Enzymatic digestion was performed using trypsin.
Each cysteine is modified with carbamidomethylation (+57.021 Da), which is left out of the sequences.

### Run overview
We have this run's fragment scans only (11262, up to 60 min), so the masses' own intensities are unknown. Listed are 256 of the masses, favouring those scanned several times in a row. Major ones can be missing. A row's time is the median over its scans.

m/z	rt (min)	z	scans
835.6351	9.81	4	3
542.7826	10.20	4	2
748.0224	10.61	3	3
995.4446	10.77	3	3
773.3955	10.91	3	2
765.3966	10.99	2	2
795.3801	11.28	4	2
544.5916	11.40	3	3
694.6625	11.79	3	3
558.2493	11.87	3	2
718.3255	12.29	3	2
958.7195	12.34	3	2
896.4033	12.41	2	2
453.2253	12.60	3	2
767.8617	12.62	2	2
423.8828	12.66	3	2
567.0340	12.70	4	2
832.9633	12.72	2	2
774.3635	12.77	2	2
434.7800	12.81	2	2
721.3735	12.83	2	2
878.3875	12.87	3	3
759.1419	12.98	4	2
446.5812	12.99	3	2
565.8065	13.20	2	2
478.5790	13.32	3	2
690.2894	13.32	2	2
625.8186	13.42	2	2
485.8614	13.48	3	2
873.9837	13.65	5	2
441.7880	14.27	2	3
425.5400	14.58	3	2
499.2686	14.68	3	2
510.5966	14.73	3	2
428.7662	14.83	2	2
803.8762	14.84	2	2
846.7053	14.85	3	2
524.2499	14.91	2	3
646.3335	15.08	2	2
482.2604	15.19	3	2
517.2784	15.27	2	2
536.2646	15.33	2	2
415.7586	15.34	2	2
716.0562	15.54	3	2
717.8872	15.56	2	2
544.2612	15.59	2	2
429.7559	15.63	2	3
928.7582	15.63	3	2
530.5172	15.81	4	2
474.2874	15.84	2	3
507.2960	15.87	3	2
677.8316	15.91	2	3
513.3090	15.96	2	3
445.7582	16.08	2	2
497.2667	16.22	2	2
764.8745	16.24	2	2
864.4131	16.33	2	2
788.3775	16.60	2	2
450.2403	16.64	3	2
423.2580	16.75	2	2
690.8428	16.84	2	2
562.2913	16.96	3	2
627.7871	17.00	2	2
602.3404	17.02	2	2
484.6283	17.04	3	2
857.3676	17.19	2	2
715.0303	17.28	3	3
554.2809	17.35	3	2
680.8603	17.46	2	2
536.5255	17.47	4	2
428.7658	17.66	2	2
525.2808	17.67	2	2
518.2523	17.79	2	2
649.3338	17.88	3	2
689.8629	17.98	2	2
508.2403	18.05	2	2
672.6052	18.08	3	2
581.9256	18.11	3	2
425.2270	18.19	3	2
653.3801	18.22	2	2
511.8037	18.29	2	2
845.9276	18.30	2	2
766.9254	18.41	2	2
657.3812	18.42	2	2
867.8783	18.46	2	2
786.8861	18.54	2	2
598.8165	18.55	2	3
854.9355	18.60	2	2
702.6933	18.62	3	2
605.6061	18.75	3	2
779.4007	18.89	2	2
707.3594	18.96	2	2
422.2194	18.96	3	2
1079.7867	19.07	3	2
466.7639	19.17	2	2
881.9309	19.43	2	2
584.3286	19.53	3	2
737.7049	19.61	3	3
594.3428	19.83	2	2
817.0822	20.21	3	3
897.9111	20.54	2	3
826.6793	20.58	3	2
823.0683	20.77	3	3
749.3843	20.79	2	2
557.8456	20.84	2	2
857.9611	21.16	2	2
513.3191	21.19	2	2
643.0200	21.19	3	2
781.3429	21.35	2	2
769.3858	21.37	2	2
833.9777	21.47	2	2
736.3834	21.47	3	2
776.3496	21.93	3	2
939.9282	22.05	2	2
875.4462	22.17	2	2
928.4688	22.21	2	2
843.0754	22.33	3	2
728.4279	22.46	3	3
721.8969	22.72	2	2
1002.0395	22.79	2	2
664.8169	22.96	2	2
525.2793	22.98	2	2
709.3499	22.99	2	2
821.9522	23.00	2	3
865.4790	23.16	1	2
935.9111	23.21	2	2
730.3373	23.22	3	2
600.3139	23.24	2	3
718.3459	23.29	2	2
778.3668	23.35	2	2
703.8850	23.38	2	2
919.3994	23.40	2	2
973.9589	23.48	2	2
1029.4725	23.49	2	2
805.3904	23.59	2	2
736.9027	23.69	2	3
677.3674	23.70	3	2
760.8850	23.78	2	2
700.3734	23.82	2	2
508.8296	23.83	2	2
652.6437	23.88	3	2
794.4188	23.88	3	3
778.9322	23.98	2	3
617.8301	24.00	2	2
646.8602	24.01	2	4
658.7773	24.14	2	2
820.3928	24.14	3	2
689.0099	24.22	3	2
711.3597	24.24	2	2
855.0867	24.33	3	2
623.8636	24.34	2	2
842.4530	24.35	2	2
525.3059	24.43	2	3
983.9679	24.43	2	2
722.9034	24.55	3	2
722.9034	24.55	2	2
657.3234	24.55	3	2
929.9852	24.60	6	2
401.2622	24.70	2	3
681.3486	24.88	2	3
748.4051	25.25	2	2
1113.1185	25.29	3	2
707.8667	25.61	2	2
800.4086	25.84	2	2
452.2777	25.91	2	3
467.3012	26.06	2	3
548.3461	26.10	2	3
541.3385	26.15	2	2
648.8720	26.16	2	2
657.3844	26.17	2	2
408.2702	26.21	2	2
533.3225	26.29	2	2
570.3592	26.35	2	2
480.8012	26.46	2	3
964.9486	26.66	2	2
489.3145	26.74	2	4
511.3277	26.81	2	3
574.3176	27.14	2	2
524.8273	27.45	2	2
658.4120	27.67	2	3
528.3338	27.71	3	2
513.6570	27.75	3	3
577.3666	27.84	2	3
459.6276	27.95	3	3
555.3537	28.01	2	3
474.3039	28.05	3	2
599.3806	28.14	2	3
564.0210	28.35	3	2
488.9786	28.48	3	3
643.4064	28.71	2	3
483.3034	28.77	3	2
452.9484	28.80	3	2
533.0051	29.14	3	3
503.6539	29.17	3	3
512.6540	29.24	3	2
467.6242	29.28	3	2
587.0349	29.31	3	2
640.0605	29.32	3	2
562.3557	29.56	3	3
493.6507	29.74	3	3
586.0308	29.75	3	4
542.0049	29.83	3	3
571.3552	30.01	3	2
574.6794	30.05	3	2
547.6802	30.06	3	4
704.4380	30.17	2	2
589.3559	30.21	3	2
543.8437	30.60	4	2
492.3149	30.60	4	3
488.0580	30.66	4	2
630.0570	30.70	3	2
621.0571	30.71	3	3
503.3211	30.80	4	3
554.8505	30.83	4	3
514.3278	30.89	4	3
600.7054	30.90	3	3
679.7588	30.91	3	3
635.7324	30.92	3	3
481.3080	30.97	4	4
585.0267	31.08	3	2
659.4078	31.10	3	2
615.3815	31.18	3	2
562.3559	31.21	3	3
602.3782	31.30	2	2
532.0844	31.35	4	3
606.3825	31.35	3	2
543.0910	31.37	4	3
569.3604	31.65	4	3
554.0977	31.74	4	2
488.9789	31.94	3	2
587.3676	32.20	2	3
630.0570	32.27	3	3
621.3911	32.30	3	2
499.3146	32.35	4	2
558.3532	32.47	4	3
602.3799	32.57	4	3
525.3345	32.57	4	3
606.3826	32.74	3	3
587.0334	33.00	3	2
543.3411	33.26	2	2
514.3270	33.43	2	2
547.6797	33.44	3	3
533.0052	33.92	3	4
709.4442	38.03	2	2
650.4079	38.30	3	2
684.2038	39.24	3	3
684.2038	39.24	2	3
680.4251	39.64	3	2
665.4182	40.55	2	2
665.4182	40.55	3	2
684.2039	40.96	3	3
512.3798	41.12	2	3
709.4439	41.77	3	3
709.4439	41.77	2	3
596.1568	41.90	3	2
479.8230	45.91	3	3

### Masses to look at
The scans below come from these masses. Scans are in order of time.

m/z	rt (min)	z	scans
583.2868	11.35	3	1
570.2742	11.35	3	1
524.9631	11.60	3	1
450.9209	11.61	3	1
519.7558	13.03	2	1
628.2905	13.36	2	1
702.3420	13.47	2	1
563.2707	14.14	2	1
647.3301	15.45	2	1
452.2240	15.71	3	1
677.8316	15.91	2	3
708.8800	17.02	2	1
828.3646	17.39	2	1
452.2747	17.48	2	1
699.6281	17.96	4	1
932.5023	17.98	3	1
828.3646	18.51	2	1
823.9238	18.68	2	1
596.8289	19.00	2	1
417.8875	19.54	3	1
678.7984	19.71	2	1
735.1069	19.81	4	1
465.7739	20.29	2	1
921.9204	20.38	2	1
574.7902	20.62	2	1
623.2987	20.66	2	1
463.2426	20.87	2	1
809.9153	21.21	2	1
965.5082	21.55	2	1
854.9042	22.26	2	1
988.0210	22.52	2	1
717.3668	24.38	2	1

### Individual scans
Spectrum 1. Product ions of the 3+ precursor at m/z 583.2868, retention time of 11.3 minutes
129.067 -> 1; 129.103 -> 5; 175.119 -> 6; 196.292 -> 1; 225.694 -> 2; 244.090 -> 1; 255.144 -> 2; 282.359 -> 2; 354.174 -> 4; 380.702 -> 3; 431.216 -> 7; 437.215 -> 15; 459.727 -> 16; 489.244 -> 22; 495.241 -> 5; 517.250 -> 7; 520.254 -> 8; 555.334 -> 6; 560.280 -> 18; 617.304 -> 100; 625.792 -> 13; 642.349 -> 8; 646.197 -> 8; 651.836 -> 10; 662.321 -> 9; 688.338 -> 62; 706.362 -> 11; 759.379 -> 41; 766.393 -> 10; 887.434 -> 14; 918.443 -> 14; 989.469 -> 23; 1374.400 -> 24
Annotation: 129.067 int(GA), 175.119 y1, 437.215 b6, 489.244 y4, 560.280 y5, 617.304 y6, 662.321 b9, 688.338 y7, 759.379 y8, 887.434 y10, 918.443 b12
Best hit: GPGGPAPGAQAGAAAGAGQER
Probability: 0.99

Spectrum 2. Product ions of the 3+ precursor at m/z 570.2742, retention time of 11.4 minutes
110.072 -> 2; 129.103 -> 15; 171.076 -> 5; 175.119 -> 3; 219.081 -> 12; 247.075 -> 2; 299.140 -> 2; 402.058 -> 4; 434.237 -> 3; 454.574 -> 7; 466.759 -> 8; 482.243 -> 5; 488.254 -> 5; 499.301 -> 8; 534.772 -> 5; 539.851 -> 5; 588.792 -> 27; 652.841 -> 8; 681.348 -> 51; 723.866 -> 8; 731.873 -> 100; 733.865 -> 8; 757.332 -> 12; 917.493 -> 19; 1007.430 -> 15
Annotation: 175.119 y1, 219.081 a2, 247.075 b2, 466.759 y8++, 488.254 y13+++, 499.301 y5, 588.792 y10++, 652.841 y11++, 681.348 y12++, 731.873 y13++
Best hit: DMTGKEDNYRGPAVR
Probability: 0.99

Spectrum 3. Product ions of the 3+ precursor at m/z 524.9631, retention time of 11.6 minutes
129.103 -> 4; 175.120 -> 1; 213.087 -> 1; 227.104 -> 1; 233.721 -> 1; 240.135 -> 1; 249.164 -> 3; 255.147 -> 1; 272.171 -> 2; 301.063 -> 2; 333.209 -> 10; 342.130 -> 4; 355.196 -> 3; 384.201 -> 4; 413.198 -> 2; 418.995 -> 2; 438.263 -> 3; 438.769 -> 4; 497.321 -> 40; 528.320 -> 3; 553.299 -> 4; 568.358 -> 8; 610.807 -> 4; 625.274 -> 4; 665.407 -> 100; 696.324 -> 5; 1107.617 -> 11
Annotation: 175.120 y1, 213.087 int(PD), 227.104 int(PE), 249.164 y4++, 255.147 y2-NH3, 272.171 y2, 333.209 y6++, 342.130 int(PDE), 355.196 int(PEK), 438.263 y8-H2O++, 497.321 y4, 553.299 y10++, 568.358 y5, 665.407 y6, 696.324 int(PEKPDE)
Best hit: LPEKPDEVPAPKPR
Probability: 0.90

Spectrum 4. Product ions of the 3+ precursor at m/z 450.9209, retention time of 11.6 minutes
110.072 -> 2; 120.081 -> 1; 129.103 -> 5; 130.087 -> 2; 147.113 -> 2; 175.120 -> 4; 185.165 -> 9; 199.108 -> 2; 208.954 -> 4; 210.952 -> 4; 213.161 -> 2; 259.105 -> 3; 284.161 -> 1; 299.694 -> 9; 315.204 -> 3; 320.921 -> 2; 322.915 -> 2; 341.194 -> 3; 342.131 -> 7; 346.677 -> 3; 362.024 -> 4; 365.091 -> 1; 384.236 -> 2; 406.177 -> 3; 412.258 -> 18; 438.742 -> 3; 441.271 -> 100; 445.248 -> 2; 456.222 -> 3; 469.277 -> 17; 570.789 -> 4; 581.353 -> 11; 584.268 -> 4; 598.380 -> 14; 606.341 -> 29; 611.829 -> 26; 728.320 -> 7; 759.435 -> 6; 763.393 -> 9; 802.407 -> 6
Annotation: 175.120 y1, 284.161 int(PSV), 299.694 y5++, 342.131 int(PED), 384.236 y7-NH3++, 441.271 y8++, 445.248 precursor-NH3+++, 581.353 y5-NH3, 598.380 y5, 611.829 y11++
Best hit: KPEDPSVPGLRR
Probability: 0.90
Further peaks fit a co-eluting peptide: VLSGNFQHGPPAK [z=3] - 147.113 y1, 213.161 b2, 315.204 y3, 412.258 y4, 469.277 y5, 606.341 y6

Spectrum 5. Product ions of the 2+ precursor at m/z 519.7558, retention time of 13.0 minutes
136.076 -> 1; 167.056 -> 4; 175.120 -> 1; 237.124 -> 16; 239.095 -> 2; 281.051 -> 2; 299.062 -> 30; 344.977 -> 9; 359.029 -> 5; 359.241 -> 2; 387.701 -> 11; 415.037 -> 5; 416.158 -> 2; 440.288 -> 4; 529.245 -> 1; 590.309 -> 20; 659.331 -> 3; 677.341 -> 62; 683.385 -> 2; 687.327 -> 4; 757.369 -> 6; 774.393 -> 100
Annotation: 136.076 immonium Y, 175.120 y1, 237.124 a2, 359.241 y3, 387.701 y7++, 416.158 int(PSAC), 529.245 int(PSACI), 590.309 y5, 659.331 y6-H2O, 677.341 y6, 757.369 y7-NH3, 774.393 y7
Best hit: TYPSACIAR
Probability: 0.99

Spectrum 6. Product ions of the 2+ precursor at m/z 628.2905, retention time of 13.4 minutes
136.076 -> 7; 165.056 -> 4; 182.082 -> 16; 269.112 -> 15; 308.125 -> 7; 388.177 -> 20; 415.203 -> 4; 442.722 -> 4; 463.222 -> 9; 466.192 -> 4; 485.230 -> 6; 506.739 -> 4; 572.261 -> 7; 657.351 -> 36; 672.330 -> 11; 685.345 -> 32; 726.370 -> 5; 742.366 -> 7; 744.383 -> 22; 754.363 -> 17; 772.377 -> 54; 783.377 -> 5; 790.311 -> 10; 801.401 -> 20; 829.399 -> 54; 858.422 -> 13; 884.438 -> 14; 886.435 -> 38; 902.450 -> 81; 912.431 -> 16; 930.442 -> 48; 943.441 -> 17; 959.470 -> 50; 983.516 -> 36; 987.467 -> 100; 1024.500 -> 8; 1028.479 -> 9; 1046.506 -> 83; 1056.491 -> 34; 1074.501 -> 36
Annotation: 136.076 immonium Y, 182.082 y1, 269.112 y2, 308.125 y3-H2O, 388.177 b3, 415.203 b8++, 466.192 y5-H2O, 485.230 b4, 572.261 b5, 657.351 a6, 685.345 b6, 744.383 a7, 754.363 b7-H2O, 772.377 b7, 801.401 a8, 829.399 b8, 902.450 a9, 912.431 b9-H2O, 930.442 b9, 959.470 a10, 987.467 b10, 1024.500 y10, 1046.506 a11, 1056.491 b11-H2O, 1074.501 b11
Best hit: ACRPSLSGTGSY
Probability: 0.99

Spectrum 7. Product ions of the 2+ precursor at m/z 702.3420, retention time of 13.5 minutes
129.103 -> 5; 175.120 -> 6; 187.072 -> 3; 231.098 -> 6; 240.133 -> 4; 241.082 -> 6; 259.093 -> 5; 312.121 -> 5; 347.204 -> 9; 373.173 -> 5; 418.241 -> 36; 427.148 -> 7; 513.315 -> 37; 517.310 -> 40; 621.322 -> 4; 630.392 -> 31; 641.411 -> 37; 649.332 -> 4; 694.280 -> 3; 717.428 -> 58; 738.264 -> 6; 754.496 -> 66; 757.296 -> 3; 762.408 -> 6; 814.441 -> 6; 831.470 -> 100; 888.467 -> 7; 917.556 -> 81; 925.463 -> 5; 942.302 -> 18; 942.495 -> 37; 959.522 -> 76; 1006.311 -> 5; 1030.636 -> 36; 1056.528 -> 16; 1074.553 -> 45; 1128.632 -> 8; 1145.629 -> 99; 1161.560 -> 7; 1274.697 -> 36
Annotation: 175.120 y1, 187.072 int(AD), 231.098 a2, 241.082 b2-H2O, 259.093 b2, 312.121 b3-H2O, 347.204 y3, 418.241 y4, 427.148 b4-H2O, 517.310 y5, 630.392 y6, 717.428 y7, 814.441 y8-NH3, 831.470 y8, 942.495 y9-NH3, 959.522 y9, 1074.553 y10
Best hit: EEADQNSLVATAR
Probability: 0.99
Further peaks fit a co-eluting peptide: KEDLYLKPIQR [z=2] - 373.173 b3, 513.315 y4, 641.411 y5, 754.496 y6, 762.408 b6, 917.556 y7, 1030.636 y8

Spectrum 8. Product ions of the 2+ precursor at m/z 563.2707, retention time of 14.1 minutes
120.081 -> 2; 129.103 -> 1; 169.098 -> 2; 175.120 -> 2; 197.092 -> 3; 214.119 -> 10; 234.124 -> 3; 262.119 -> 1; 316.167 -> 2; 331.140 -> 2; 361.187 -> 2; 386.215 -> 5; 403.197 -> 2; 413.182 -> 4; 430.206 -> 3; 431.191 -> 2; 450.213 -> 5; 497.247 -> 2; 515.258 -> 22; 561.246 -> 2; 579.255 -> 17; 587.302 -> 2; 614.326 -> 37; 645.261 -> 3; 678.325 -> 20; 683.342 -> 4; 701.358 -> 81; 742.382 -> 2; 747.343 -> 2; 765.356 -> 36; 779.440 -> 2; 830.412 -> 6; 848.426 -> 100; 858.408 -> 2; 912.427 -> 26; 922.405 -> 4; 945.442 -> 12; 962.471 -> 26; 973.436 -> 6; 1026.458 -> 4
Annotation: 120.081 immonium F, 175.120 y1, 197.092 b2-NH3, 214.119 b2, 361.187 b3, 386.215 y3-CH4SO, 430.206 b4-H2O, 431.191 b4-NH3, 450.213 y3, 515.258 y4-CH4SO, 561.246 y4-H2O, 579.255 y4, 614.326 y5-CH4SO, 678.325 y5, 701.358 y6-CH4SO, 747.343 y6-H2O, 765.356 y6, 848.426 y7-CH4SO, 912.427 y7, 962.471 y8-CH4SO, 1026.458 y8
Best hit: VNFSVEQM[Oxidation]R
Probability: 0.99

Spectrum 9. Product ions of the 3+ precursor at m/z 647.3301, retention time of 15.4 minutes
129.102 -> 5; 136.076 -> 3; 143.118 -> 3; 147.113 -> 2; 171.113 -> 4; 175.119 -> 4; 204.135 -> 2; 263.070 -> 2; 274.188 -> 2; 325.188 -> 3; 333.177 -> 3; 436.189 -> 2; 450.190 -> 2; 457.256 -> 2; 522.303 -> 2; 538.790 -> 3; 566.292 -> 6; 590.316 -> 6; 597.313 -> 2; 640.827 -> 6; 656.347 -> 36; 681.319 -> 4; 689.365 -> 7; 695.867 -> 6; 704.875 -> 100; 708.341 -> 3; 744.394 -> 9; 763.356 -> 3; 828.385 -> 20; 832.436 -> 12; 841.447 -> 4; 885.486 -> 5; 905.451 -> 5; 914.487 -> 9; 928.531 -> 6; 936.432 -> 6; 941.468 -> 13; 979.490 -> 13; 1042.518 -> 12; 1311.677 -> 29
Annotation: 129.102 y1-H2O, 143.118 a2, 147.113 y1, 171.113 b2, 204.135 y2, 263.070 int(DM[Oxidation]), 333.177 y3, 457.256 y8++, 656.347 y12++, 695.867 y13-H2O++, 704.875 y13++, 708.341 b7-H2O, 1311.677 y12
Best hit: AVVDM[Oxidation]PPTAELRPVDEGK
Probability: 0.90

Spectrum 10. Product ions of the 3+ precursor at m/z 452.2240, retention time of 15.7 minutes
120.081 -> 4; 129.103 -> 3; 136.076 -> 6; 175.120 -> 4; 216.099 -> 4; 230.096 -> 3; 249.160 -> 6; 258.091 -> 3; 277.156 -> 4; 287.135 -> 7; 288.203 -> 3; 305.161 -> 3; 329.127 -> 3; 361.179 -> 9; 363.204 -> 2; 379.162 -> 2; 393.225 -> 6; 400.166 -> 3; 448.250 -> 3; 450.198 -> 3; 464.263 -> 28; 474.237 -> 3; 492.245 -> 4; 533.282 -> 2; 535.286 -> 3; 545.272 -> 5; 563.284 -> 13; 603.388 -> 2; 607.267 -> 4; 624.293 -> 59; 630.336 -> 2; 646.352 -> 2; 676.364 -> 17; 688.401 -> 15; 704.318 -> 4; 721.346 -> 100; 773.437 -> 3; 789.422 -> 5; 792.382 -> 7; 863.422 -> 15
Annotation: 120.081 immonium F, 136.076 immonium Y, 175.120 y1, 216.099 int(SQ), 230.096 int(PC-CO), 249.160 a2, 258.091 int(PC), 277.156 b2, 287.135 int(SQA), 305.161 y2-NH3, 329.127 int(APC), 361.179 y6++, 379.162 int(YSQ), 393.225 y3, 400.166 int(AAPC), 450.198 int(YSQA), 464.263 y4, 474.237 b4-H2O, 492.245 b4, 535.286 a5, 545.272 b5-H2O, 563.284 b5, 607.267 y5-NH3, 624.293 y5, 704.318 y6-NH3, 721.346 y6, 792.382 y7, 863.422 y8
Best hit: LYSQAAPCAAFR
Probability: 0.99

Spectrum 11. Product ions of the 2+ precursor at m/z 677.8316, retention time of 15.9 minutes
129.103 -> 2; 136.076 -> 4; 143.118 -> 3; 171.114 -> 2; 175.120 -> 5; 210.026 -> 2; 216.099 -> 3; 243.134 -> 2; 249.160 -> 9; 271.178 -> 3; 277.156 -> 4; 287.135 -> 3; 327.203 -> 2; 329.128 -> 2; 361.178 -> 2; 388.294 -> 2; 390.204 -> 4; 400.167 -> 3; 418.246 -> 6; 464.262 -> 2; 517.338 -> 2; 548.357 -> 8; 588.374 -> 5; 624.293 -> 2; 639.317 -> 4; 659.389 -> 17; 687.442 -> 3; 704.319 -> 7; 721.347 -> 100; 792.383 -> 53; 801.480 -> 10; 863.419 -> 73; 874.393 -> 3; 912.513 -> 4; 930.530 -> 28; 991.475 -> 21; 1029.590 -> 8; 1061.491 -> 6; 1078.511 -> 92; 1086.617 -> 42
Same neutral mass as scan 10, in a different charge state and at about the same time. Recurring here: scan 10's b2, y1, y4, y5, y6, y6++, y7 and y8.
Annotation: 136.076 immonium Y, 175.120 y1, 216.099 int(SQ), 249.160 a2, 277.156 b2, 287.135 int(SQA), 329.128 int(APC), 361.178 y6++, 400.167 int(AAPC), 464.262 y4, 624.293 y5, 704.319 y6-NH3, 721.347 y6, 792.383 y7, 863.419 y8, 991.475 y9, 1061.491 y10-NH3, 1078.511 y10
Best hit: LYSQAAPCAAFR
Probability: 0.99

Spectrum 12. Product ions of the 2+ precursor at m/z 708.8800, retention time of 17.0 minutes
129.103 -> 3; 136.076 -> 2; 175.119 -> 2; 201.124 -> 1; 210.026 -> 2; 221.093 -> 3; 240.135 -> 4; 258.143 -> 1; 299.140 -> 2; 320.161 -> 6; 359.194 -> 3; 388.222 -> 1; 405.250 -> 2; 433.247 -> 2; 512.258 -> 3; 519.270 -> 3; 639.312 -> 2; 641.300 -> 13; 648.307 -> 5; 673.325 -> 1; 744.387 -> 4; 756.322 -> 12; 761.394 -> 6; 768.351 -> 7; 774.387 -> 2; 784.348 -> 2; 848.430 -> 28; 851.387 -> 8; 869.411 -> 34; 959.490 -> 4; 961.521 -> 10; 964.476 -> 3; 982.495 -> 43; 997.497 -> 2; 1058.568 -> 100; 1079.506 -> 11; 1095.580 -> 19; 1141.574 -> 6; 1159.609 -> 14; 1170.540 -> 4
Annotation: 175.119 y1, 201.124 int(LS), 240.135 b2-H2O, 258.143 b2, 359.194 b3, 519.270 y4, 648.307 y5, 761.394 y6, 848.430 y7, 961.521 y8, 1058.568 y9, 1159.609 y10
Best hit: EKTPLSLECLAR
Probability: 0.99

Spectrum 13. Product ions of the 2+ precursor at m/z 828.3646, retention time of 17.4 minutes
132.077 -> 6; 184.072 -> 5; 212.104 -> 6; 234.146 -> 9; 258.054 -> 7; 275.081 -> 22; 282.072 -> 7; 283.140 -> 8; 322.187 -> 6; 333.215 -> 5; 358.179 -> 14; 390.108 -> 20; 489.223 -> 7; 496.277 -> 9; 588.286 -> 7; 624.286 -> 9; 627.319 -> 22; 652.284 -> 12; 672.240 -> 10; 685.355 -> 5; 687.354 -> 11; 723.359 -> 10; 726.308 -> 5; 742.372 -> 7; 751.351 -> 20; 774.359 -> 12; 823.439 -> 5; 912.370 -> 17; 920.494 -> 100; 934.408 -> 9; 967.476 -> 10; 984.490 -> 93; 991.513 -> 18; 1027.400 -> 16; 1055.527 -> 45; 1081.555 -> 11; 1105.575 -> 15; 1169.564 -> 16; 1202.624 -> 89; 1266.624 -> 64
Annotation: 212.104 int(PN), 234.146 y2, 258.054 b2-NH3, 275.081 b2, 283.140 int(PNA), 333.215 y3, 358.179 int(PLM[Oxidation]), 390.108 b3, 489.223 int(PLM[Oxidation]M), 496.277 y4, 627.319 y5, 652.284 int(PLM[Oxidation]MY), 672.240 b6, 751.351 int(PLM[Oxidation]MYV), 774.359 y6, 823.439 y7-CH4SO, 920.494 y8-CH4SO, 967.476 y8-NH3, 984.490 y8, 1055.527 y9, 1105.575 y10-CH4SO, 1169.564 y10, 1202.624 y11-CH4SO, 1266.624 y11
Best hit: NCDPNAPLM[Oxidation]MYVSK
Probability: 0.95

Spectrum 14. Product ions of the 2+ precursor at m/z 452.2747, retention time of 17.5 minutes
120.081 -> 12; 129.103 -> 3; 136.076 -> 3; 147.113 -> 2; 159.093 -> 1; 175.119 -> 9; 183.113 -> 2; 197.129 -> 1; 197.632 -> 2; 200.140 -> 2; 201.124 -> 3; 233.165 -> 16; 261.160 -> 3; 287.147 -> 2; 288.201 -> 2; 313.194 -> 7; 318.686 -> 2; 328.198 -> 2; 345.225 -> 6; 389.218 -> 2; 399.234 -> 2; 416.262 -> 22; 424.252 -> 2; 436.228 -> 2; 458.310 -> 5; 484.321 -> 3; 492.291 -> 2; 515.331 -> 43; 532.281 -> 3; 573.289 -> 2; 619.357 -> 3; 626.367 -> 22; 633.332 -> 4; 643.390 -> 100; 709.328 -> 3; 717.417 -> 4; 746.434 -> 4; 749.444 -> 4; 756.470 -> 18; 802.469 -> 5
Annotation: 120.081 immonium F, 175.119 y1, 233.165 a2, 261.160 b2, 288.201 y2, 328.198 y3-NH3, 345.225 y3, 389.218 b3, 399.234 y4-NH3, 416.262 y4, 515.331 y5, 626.367 y6-NH3, 643.390 y6, 756.470 y7
Best hit: FLQVAGIR
Probability: 0.99

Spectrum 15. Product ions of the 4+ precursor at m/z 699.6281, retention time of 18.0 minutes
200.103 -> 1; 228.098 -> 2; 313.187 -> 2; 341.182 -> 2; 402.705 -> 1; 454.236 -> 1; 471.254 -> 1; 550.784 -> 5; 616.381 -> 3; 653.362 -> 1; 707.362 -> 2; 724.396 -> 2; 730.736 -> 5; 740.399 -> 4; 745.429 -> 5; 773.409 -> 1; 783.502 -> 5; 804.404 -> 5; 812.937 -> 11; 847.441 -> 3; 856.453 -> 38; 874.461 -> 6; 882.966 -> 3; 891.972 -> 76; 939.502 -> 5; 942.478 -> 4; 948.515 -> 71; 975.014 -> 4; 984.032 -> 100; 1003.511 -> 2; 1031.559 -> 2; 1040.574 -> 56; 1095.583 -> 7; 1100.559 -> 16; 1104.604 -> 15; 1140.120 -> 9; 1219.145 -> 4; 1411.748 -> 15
Annotation: 200.103 int(AQ), 228.098 b3-H2O, 313.187 int(AQL), 341.182 b4-H2O, 471.254 y12+++, 550.784 y9++, 616.381 y5, 812.937 y14++, 847.441 y15-H2O++, 856.453 y15++, 874.461 y7, 882.966 y16-H2O++, 891.972 y16++, 939.502 y17-H2O++, 948.515 y17++, 984.032 y18++, 1003.511 y8, 1040.574 y19++, 1100.559 y9, 1104.604 y20++, 1140.120 y21++, 1411.748 y12
Best hit: ASSLSAAQLALASGRPLTPEEEAELKR
Probability: 0.99

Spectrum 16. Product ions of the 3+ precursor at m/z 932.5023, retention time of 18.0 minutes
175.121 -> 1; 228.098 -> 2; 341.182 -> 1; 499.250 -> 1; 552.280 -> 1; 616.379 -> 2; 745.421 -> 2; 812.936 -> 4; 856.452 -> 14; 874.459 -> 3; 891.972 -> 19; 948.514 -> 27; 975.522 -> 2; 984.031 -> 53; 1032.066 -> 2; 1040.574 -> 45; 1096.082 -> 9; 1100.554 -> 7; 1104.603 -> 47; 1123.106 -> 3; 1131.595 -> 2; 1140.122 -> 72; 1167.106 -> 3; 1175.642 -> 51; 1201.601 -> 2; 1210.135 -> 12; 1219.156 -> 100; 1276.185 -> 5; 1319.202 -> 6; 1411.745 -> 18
The same neutral mass as scan 15, in a different charge state and at about the same time. The peaks in common include that scan's y14++, y15++, y16++, y17++, y18++, y19++, y20++ and y21++.
Annotation: 175.121 y1, 228.098 b3-H2O, 341.182 b4-H2O, 499.250 b6-H2O, 616.379 y5, 745.421 y6, 812.936 y14++, 856.452 y15++, 874.459 y7, 891.972 y16++, 948.514 y17++, 975.522 y18-NH3++, 984.031 y18++, 1032.066 y19-NH3++, 1040.574 y19++, 1096.082 y20-NH3++, 1100.554 y9, 1104.603 y20++, 1140.122 y21++, 1175.642 y22++, 1201.601 y10, 1219.156 y23++, 1411.745 y12
Best hit: ASSLSAAQLALASGRPLTPEEEAELKR
Probability: 0.99

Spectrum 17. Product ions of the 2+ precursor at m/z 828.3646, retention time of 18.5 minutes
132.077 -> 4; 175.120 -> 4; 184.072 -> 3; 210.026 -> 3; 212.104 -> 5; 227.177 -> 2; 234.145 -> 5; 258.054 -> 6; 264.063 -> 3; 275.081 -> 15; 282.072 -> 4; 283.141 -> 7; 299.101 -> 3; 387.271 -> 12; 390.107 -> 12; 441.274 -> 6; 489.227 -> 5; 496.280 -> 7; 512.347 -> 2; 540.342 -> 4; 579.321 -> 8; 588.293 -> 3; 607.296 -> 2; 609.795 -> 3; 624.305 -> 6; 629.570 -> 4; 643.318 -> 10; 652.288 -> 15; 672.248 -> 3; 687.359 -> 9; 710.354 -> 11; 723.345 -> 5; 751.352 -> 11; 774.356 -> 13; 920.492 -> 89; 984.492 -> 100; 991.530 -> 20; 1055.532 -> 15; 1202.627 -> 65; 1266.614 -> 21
Same precursor as scan 13. A modification may sit on another residue here, which would move the fragments between the two sites. The peaks in common include that scan's b3, b6, y2, y4, y6, y8, y9 and y11.
Annotation: 234.145 y2, 258.054 b2-NH3, 275.081 b2, 283.141 int(PNA), 390.107 b3, 496.280 y4, 643.318 y5, 652.288 int(PLMM[Oxidation]Y), 672.248 b6, 710.354 y6-CH4SO, 751.352 int(PLMM[Oxidation]YV), 774.356 y6, 920.492 y8-CH4SO, 984.492 y8, 991.530 y9-CH4SO, 1055.532 y9, 1202.627 y11-CH4SO, 1266.614 y11
Best hit: NCDPNAPLMM[Oxidation]YVSK
Probability: 0.95

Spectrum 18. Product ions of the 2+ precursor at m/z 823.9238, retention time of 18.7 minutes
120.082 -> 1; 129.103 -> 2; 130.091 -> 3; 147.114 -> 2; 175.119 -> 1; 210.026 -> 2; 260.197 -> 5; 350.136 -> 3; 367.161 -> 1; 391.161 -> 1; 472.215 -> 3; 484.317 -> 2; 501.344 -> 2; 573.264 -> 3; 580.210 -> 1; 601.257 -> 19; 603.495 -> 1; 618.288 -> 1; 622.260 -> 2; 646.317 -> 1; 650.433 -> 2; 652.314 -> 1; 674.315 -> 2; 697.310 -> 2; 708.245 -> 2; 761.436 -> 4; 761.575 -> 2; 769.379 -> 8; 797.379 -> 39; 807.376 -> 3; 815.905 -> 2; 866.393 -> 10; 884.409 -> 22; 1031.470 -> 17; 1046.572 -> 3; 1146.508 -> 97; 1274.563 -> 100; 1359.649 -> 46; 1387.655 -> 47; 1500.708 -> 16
Annotation: 120.082 immonium F, 129.103 y1-H2O, 147.114 y1, 260.197 y2, 350.136 int(SFD), 391.161 int(FDQ), 472.215 b4, 484.317 y4-NH3, 501.344 y4, 573.264 a5, 601.257 b5, 674.315 int(PVSFDQ), 769.379 a7, 797.379 b7, 866.393 b8-H2O, 884.409 b8, 1031.470 b9, 1146.508 b10, 1274.563 b11, 1359.649 a12, 1387.655 b12
Best hit: RGEEEPVSFDQILK
Probability: 0.99

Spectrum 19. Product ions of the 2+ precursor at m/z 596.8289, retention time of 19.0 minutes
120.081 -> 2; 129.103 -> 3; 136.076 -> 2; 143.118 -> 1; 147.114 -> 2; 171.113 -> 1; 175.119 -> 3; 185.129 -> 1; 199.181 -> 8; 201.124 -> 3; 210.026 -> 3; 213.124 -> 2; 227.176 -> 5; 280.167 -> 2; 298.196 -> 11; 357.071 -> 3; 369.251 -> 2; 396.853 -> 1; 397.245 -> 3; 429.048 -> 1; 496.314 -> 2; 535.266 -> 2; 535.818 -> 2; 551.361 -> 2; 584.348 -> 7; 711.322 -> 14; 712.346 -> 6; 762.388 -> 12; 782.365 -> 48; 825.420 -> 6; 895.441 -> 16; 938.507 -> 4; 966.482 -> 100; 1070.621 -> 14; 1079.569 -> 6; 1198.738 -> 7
Annotation: 136.076 immonium Y, 175.119 y1, 185.129 int(IA), 199.181 a2, 227.176 b2, 369.251 int(IAIA), 711.322 y5, 782.365 y6, 895.441 y7, 966.482 y8, 1079.569 y9
Best hit: IIAIANYVCR
Probability: 0.99

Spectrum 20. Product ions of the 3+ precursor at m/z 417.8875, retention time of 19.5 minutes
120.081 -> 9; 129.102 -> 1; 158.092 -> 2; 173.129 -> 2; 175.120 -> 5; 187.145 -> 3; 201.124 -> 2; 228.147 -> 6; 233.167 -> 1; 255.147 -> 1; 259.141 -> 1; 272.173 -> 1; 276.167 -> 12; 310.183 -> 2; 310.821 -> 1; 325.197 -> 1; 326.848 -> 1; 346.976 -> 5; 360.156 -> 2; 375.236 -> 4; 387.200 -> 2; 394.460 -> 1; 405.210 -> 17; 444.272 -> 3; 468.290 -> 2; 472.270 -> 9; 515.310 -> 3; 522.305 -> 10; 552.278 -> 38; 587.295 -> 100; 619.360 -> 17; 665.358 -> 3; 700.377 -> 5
Annotation: 120.081 immonium F, 158.092 y1-NH3, 175.120 y1, 228.147 b2, 259.141 y2-NH3, 276.167 y2, 325.197 b3, 360.156 int(PFD), 387.200 y3-H2O, 405.210 y3, 444.272 a4, 472.270 b4, 552.278 y4, 587.295 b5, 665.358 y5, 700.377 b6
Best hit: RAPFDLFETR
Probability: 0.99

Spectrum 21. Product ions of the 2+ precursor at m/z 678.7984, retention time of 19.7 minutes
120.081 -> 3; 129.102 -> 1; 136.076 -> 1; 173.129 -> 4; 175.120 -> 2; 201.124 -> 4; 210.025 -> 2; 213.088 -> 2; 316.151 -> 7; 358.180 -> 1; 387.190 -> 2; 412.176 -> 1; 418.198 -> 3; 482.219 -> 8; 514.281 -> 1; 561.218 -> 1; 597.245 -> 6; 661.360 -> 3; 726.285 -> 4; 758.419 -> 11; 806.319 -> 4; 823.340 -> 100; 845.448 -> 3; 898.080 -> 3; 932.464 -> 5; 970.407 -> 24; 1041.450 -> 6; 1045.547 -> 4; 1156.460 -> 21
Annotation: 120.081 immonium F, 173.129 a2, 175.120 y1, 201.124 b2, 316.151 b3, 387.190 b4, 412.176 y6++, 482.219 y3, 597.245 y4, 726.285 y5, 806.319 y6-NH3, 823.340 y6, 970.407 y7, 1041.450 y8, 1156.460 y9
Best hit: SLDAFPEDFCR
Probability: 0.99

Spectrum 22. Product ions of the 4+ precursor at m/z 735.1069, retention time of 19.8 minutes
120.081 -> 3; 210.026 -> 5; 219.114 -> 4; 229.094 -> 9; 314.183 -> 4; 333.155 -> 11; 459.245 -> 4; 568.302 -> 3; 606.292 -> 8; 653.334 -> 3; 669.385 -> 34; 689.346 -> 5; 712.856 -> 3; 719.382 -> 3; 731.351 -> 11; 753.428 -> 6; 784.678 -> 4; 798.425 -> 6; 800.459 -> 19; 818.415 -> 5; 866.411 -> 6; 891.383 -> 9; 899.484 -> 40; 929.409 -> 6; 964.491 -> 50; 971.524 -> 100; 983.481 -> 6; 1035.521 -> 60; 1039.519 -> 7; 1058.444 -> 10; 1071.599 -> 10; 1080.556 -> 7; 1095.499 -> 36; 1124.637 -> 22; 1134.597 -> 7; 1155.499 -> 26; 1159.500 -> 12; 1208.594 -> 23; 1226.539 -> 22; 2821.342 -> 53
Annotation: 229.094 b3, 712.856 b16++, 929.409 y8, 1058.444 y9, 1095.499 y10-CH4SO, 1159.500 y10
Best hit: GGNIGDGGGAADRVINQILTEM[Oxidation]DGM[Oxidation]STKK
Probability: 0.60
Also possible: something unlisted - 0.40

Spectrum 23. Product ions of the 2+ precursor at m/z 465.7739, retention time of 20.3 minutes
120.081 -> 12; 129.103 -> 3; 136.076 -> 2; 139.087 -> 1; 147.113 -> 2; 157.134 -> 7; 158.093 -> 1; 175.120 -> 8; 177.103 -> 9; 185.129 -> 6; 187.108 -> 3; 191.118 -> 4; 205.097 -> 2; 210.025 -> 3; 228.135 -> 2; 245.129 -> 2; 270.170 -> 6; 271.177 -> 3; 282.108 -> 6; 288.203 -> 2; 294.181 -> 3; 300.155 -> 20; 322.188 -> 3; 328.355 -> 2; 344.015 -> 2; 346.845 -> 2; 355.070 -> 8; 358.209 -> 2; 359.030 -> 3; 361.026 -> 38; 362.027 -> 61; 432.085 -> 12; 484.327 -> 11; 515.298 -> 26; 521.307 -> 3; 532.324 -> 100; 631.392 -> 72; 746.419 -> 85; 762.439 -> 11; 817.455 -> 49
Annotation: 120.081 immonium F, 157.134 a2, 158.093 y1-NH3, 175.120 y1, 185.129 b2, 245.129 int(PF), 271.177 y2-NH3, 288.203 y2, 300.155 b3, 515.298 y4-NH3, 532.324 y4, 631.392 y5, 746.419 y6, 817.455 y7
Best hit: LADVPFLR
Probability: 0.99

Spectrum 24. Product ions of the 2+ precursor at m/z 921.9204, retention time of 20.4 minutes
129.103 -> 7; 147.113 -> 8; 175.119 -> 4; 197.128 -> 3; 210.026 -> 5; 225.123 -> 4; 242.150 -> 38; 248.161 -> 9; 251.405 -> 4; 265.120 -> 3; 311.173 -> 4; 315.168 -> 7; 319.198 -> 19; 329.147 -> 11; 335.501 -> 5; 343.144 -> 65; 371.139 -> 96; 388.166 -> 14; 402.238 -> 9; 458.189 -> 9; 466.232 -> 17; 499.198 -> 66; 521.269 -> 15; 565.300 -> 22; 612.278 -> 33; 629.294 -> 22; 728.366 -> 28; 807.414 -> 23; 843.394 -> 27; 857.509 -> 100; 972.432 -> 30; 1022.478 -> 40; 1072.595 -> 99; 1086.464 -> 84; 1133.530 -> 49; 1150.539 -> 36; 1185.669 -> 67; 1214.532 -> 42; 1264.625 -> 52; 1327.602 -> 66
Annotation: 129.103 y1-H2O, 147.113 y1, 248.161 y2, 319.198 y3, 388.166 b4, 402.238 y4-CH4SO, 458.189 int(NEDV), 466.232 y4, 499.198 b5-NH3, 565.300 y5-CH4SO, 612.278 b6-NH3, 629.294 y5, 728.366 y6, 843.394 y7, 972.432 y8, 1022.478 y9-CH4SO, 1086.464 y9, 1150.539 y10-CH4SO, 1214.532 b11, 1327.602 y11
Best hit: CGGLQLQNEDVYM[Oxidation]ATK
Probability: 0.99

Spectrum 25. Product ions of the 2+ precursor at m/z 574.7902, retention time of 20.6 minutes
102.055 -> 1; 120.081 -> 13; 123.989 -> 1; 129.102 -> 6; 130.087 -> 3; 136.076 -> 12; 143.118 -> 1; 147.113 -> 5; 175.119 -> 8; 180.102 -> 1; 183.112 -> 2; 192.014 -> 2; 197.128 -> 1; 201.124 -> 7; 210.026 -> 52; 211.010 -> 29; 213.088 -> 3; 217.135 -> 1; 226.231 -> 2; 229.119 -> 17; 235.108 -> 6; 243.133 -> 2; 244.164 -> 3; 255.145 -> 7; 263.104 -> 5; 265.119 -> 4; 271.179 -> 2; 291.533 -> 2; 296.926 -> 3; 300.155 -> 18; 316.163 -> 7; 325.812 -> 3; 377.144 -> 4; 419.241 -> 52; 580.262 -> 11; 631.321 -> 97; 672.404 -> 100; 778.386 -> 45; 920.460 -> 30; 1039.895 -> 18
Annotation: 120.081 immonium F, 175.119 y1, 201.124 a2, 213.088 int(PD), 229.119 b2, 235.108 int(DF-CO), 255.145 y2-NH3, 263.104 int(DF), 300.155 b3, 316.163 y5++, 419.241 y3, 631.321 y5, 778.386 y6, 920.460 y8
Best hit: LDAAFPDFPR
Probability: 0.99

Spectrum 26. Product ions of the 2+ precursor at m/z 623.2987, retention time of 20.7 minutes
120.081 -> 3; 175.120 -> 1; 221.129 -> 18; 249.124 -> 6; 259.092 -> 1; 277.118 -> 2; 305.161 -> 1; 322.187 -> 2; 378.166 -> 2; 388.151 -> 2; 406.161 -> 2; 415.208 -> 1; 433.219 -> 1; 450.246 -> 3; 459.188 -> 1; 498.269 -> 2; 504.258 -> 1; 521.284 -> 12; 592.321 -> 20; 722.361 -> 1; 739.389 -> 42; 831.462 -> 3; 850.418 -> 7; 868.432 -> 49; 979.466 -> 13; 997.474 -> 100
Annotation: 120.081 immonium F, 175.120 y1, 221.129 a2, 249.124 b2, 259.092 int(EE), 277.118 int(FE), 305.161 y2-NH3, 322.187 y2, 378.166 b3, 388.151 int(FEE-H2O), 406.161 int(FEE), 433.219 y3-NH3, 450.246 y3, 504.258 y4-NH3, 521.284 y4, 592.321 y5, 722.361 y6-NH3, 739.389 y6, 850.418 y7-H2O, 868.432 y7, 979.466 y8-H2O, 997.474 y8
Best hit: TFEEFAAQFR
Probability: 0.99

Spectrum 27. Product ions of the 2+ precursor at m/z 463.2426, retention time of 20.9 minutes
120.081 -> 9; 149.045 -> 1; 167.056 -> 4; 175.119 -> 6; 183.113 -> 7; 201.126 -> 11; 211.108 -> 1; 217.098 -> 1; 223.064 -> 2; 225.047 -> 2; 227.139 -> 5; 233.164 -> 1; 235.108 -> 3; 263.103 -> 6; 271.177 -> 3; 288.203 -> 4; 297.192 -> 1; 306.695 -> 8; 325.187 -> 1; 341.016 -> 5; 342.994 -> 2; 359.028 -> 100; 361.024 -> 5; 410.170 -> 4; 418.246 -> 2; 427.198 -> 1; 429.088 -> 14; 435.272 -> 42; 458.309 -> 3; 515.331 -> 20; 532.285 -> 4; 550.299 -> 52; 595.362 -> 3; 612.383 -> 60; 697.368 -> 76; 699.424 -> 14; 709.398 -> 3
Annotation: 120.081 immonium F, 175.119 y1, 201.126 a2, 211.108 b2-H2O, 235.108 int(FD-CO), 263.103 int(FD), 271.177 y2-NH3, 288.203 y2, 410.170 int(FDF), 418.246 y3-NH3, 435.272 y3, 532.285 y4-H2O, 550.299 y4, 697.368 y5
Best hit: EVFDFIR
Probability: 0.98

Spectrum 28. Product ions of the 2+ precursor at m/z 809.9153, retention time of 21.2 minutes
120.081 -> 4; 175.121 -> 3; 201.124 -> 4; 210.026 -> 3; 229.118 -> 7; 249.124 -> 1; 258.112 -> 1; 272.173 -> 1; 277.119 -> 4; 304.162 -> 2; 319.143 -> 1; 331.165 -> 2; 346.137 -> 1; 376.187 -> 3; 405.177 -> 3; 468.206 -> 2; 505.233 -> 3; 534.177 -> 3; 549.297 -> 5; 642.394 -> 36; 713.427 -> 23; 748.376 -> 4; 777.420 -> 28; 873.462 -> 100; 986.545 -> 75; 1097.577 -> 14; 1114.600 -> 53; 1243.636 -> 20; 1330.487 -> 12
Annotation: 120.081 immonium F, 175.121 y1, 201.124 a2, 229.118 b2, 249.124 int(FE-CO), 277.119 int(FE), 304.162 y2, 376.187 b3, 405.177 int(FEQ), 505.233 b4, 549.297 y9-NH3++, 642.394 y5, 713.427 y6, 873.462 y7, 986.545 y8, 1097.577 y9-NH3, 1114.600 y9, 1243.636 y10
Best hit: DLFEQLCAPLKER
Probability: 0.99

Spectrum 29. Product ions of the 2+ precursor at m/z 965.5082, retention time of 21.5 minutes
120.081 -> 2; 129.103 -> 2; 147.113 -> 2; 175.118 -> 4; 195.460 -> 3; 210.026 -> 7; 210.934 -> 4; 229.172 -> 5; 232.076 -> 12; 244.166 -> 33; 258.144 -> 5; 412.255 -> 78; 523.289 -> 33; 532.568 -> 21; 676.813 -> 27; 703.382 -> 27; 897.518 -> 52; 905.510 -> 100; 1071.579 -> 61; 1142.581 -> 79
Annotation: 120.081 immonium F, 129.103 y1-H2O, 147.113 y1, 232.076 b2, 244.166 y2, 258.144 int(LSG), 412.255 y4, 523.289 y5-NH3, 897.518 y8, 1071.579 y10
Best hit: ACLSGVSLASSPFLQPAPK
Probability: 0.90

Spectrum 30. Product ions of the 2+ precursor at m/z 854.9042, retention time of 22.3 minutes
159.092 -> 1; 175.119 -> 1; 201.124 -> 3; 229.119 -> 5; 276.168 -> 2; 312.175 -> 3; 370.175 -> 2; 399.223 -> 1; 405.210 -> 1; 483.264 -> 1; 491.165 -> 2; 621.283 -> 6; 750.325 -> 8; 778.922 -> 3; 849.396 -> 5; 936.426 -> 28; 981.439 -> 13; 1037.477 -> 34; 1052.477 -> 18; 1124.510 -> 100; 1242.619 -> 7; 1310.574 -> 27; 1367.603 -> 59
Annotation: 159.092 immonium W, 175.119 y1, 201.124 a2, 229.119 b2, 276.168 y2, 399.223 b4, 405.210 y3, 621.283 y5, 750.325 y6, 849.396 y7, 936.426 y8, 1037.477 y9, 1124.510 y10, 1310.574 y11, 1367.603 y12
Best hit: DLLGWSTSVESEETR
Probability: 0.99

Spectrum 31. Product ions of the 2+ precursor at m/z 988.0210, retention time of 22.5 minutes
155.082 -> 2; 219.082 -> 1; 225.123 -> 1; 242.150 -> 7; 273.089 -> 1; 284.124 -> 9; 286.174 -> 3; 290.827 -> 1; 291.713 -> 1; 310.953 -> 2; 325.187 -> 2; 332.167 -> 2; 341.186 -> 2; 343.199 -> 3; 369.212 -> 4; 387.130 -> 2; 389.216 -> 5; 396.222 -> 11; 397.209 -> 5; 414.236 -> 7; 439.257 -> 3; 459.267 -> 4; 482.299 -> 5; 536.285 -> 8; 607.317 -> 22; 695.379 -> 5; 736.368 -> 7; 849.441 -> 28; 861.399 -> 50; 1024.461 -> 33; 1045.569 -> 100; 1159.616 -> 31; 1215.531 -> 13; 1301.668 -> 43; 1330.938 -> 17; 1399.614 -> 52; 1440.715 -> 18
Annotation: 219.082 int(M[Oxidation]A), 225.123 b2-NH3, 242.150 b2, 325.187 b3-H2O, 332.167 int(AIM[Oxidation]), 343.199 b3, 389.216 y4, 396.222 b4-H2O, 397.209 b4-NH3, 414.236 b4, 439.257 int(PVLE), 536.285 y5, 607.317 y6, 736.368 y7, 849.441 y8, 1045.569 y10, 1159.616 y11
Best hit: IQTAIM[Oxidation]AANPVLEAFGNAK
Probability: 0.99

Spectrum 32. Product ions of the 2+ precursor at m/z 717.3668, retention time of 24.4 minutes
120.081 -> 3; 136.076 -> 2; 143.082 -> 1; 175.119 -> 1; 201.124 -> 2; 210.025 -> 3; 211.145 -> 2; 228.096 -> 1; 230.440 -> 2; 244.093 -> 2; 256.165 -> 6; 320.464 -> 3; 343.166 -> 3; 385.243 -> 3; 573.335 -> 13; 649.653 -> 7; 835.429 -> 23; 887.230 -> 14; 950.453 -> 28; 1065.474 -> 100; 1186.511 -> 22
Annotation: 120.081 immonium F, 143.082 b2, 175.119 y1, 256.165 b3, 573.335 y5, 835.429 y7, 950.453 y8, 1065.474 y9
Best hit: AALLDDFDEIVGR
Probability: 0.99

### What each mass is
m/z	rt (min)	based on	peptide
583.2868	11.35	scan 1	GPGGPAPGAQAGAAAGAGQER
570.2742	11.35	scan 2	DMTGKEDNYRGPAVR
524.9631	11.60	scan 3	LPEKPDEVPAPKPR
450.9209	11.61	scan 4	KPEDPSVPGLRR
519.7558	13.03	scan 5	TYPSACIAR
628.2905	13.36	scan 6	ACRPSLSGTGSY
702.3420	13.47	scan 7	EEADQNSLVATAR
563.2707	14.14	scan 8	VNFSVEQM[Oxidation]R
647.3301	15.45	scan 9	AVVDM[Oxidation]PPTAELRPVDEGK
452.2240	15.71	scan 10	LYSQAAPCAAFR
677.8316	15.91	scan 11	LYSQAAPCAAFR
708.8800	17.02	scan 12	EKTPLSLECLAR
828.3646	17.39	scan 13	NCDPNAPLM[Oxidation]MYVSK
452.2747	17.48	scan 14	FLQVAGIR
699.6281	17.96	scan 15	ASSLSAAQLALASGRPLTPEEEAELKR
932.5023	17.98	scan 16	ASSLSAAQLALASGRPLTPEEEAELKR
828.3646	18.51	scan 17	NCDPNAPLMM[Oxidation]YVSK
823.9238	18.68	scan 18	RGEEEPVSFDQILK
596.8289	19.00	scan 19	IIAIANYVCR
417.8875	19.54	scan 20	RAPFDLFETR
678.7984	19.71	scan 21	SLDAFPEDFCR
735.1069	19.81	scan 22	GGNIGDGGGAADRVINQILTEM[Oxidation]DGM[Oxidation]STKK (uncertain)
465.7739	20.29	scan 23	LADVPFLR
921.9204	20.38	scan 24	CGGLQLQNEDVYM[Oxidation]ATK
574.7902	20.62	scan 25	LDAAFPDFPR
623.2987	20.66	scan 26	TFEEFAAQFR
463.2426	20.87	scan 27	EVFDFIR
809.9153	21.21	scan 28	DLFEQLCAPLKER
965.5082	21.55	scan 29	ACLSGVSLASSPFLQPAPK
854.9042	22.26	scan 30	DLLGWSTSVESEETR
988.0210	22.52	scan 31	IQTAIM[Oxidation]AANPVLEAFGNAK
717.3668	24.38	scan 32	AALLDDFDEIVGR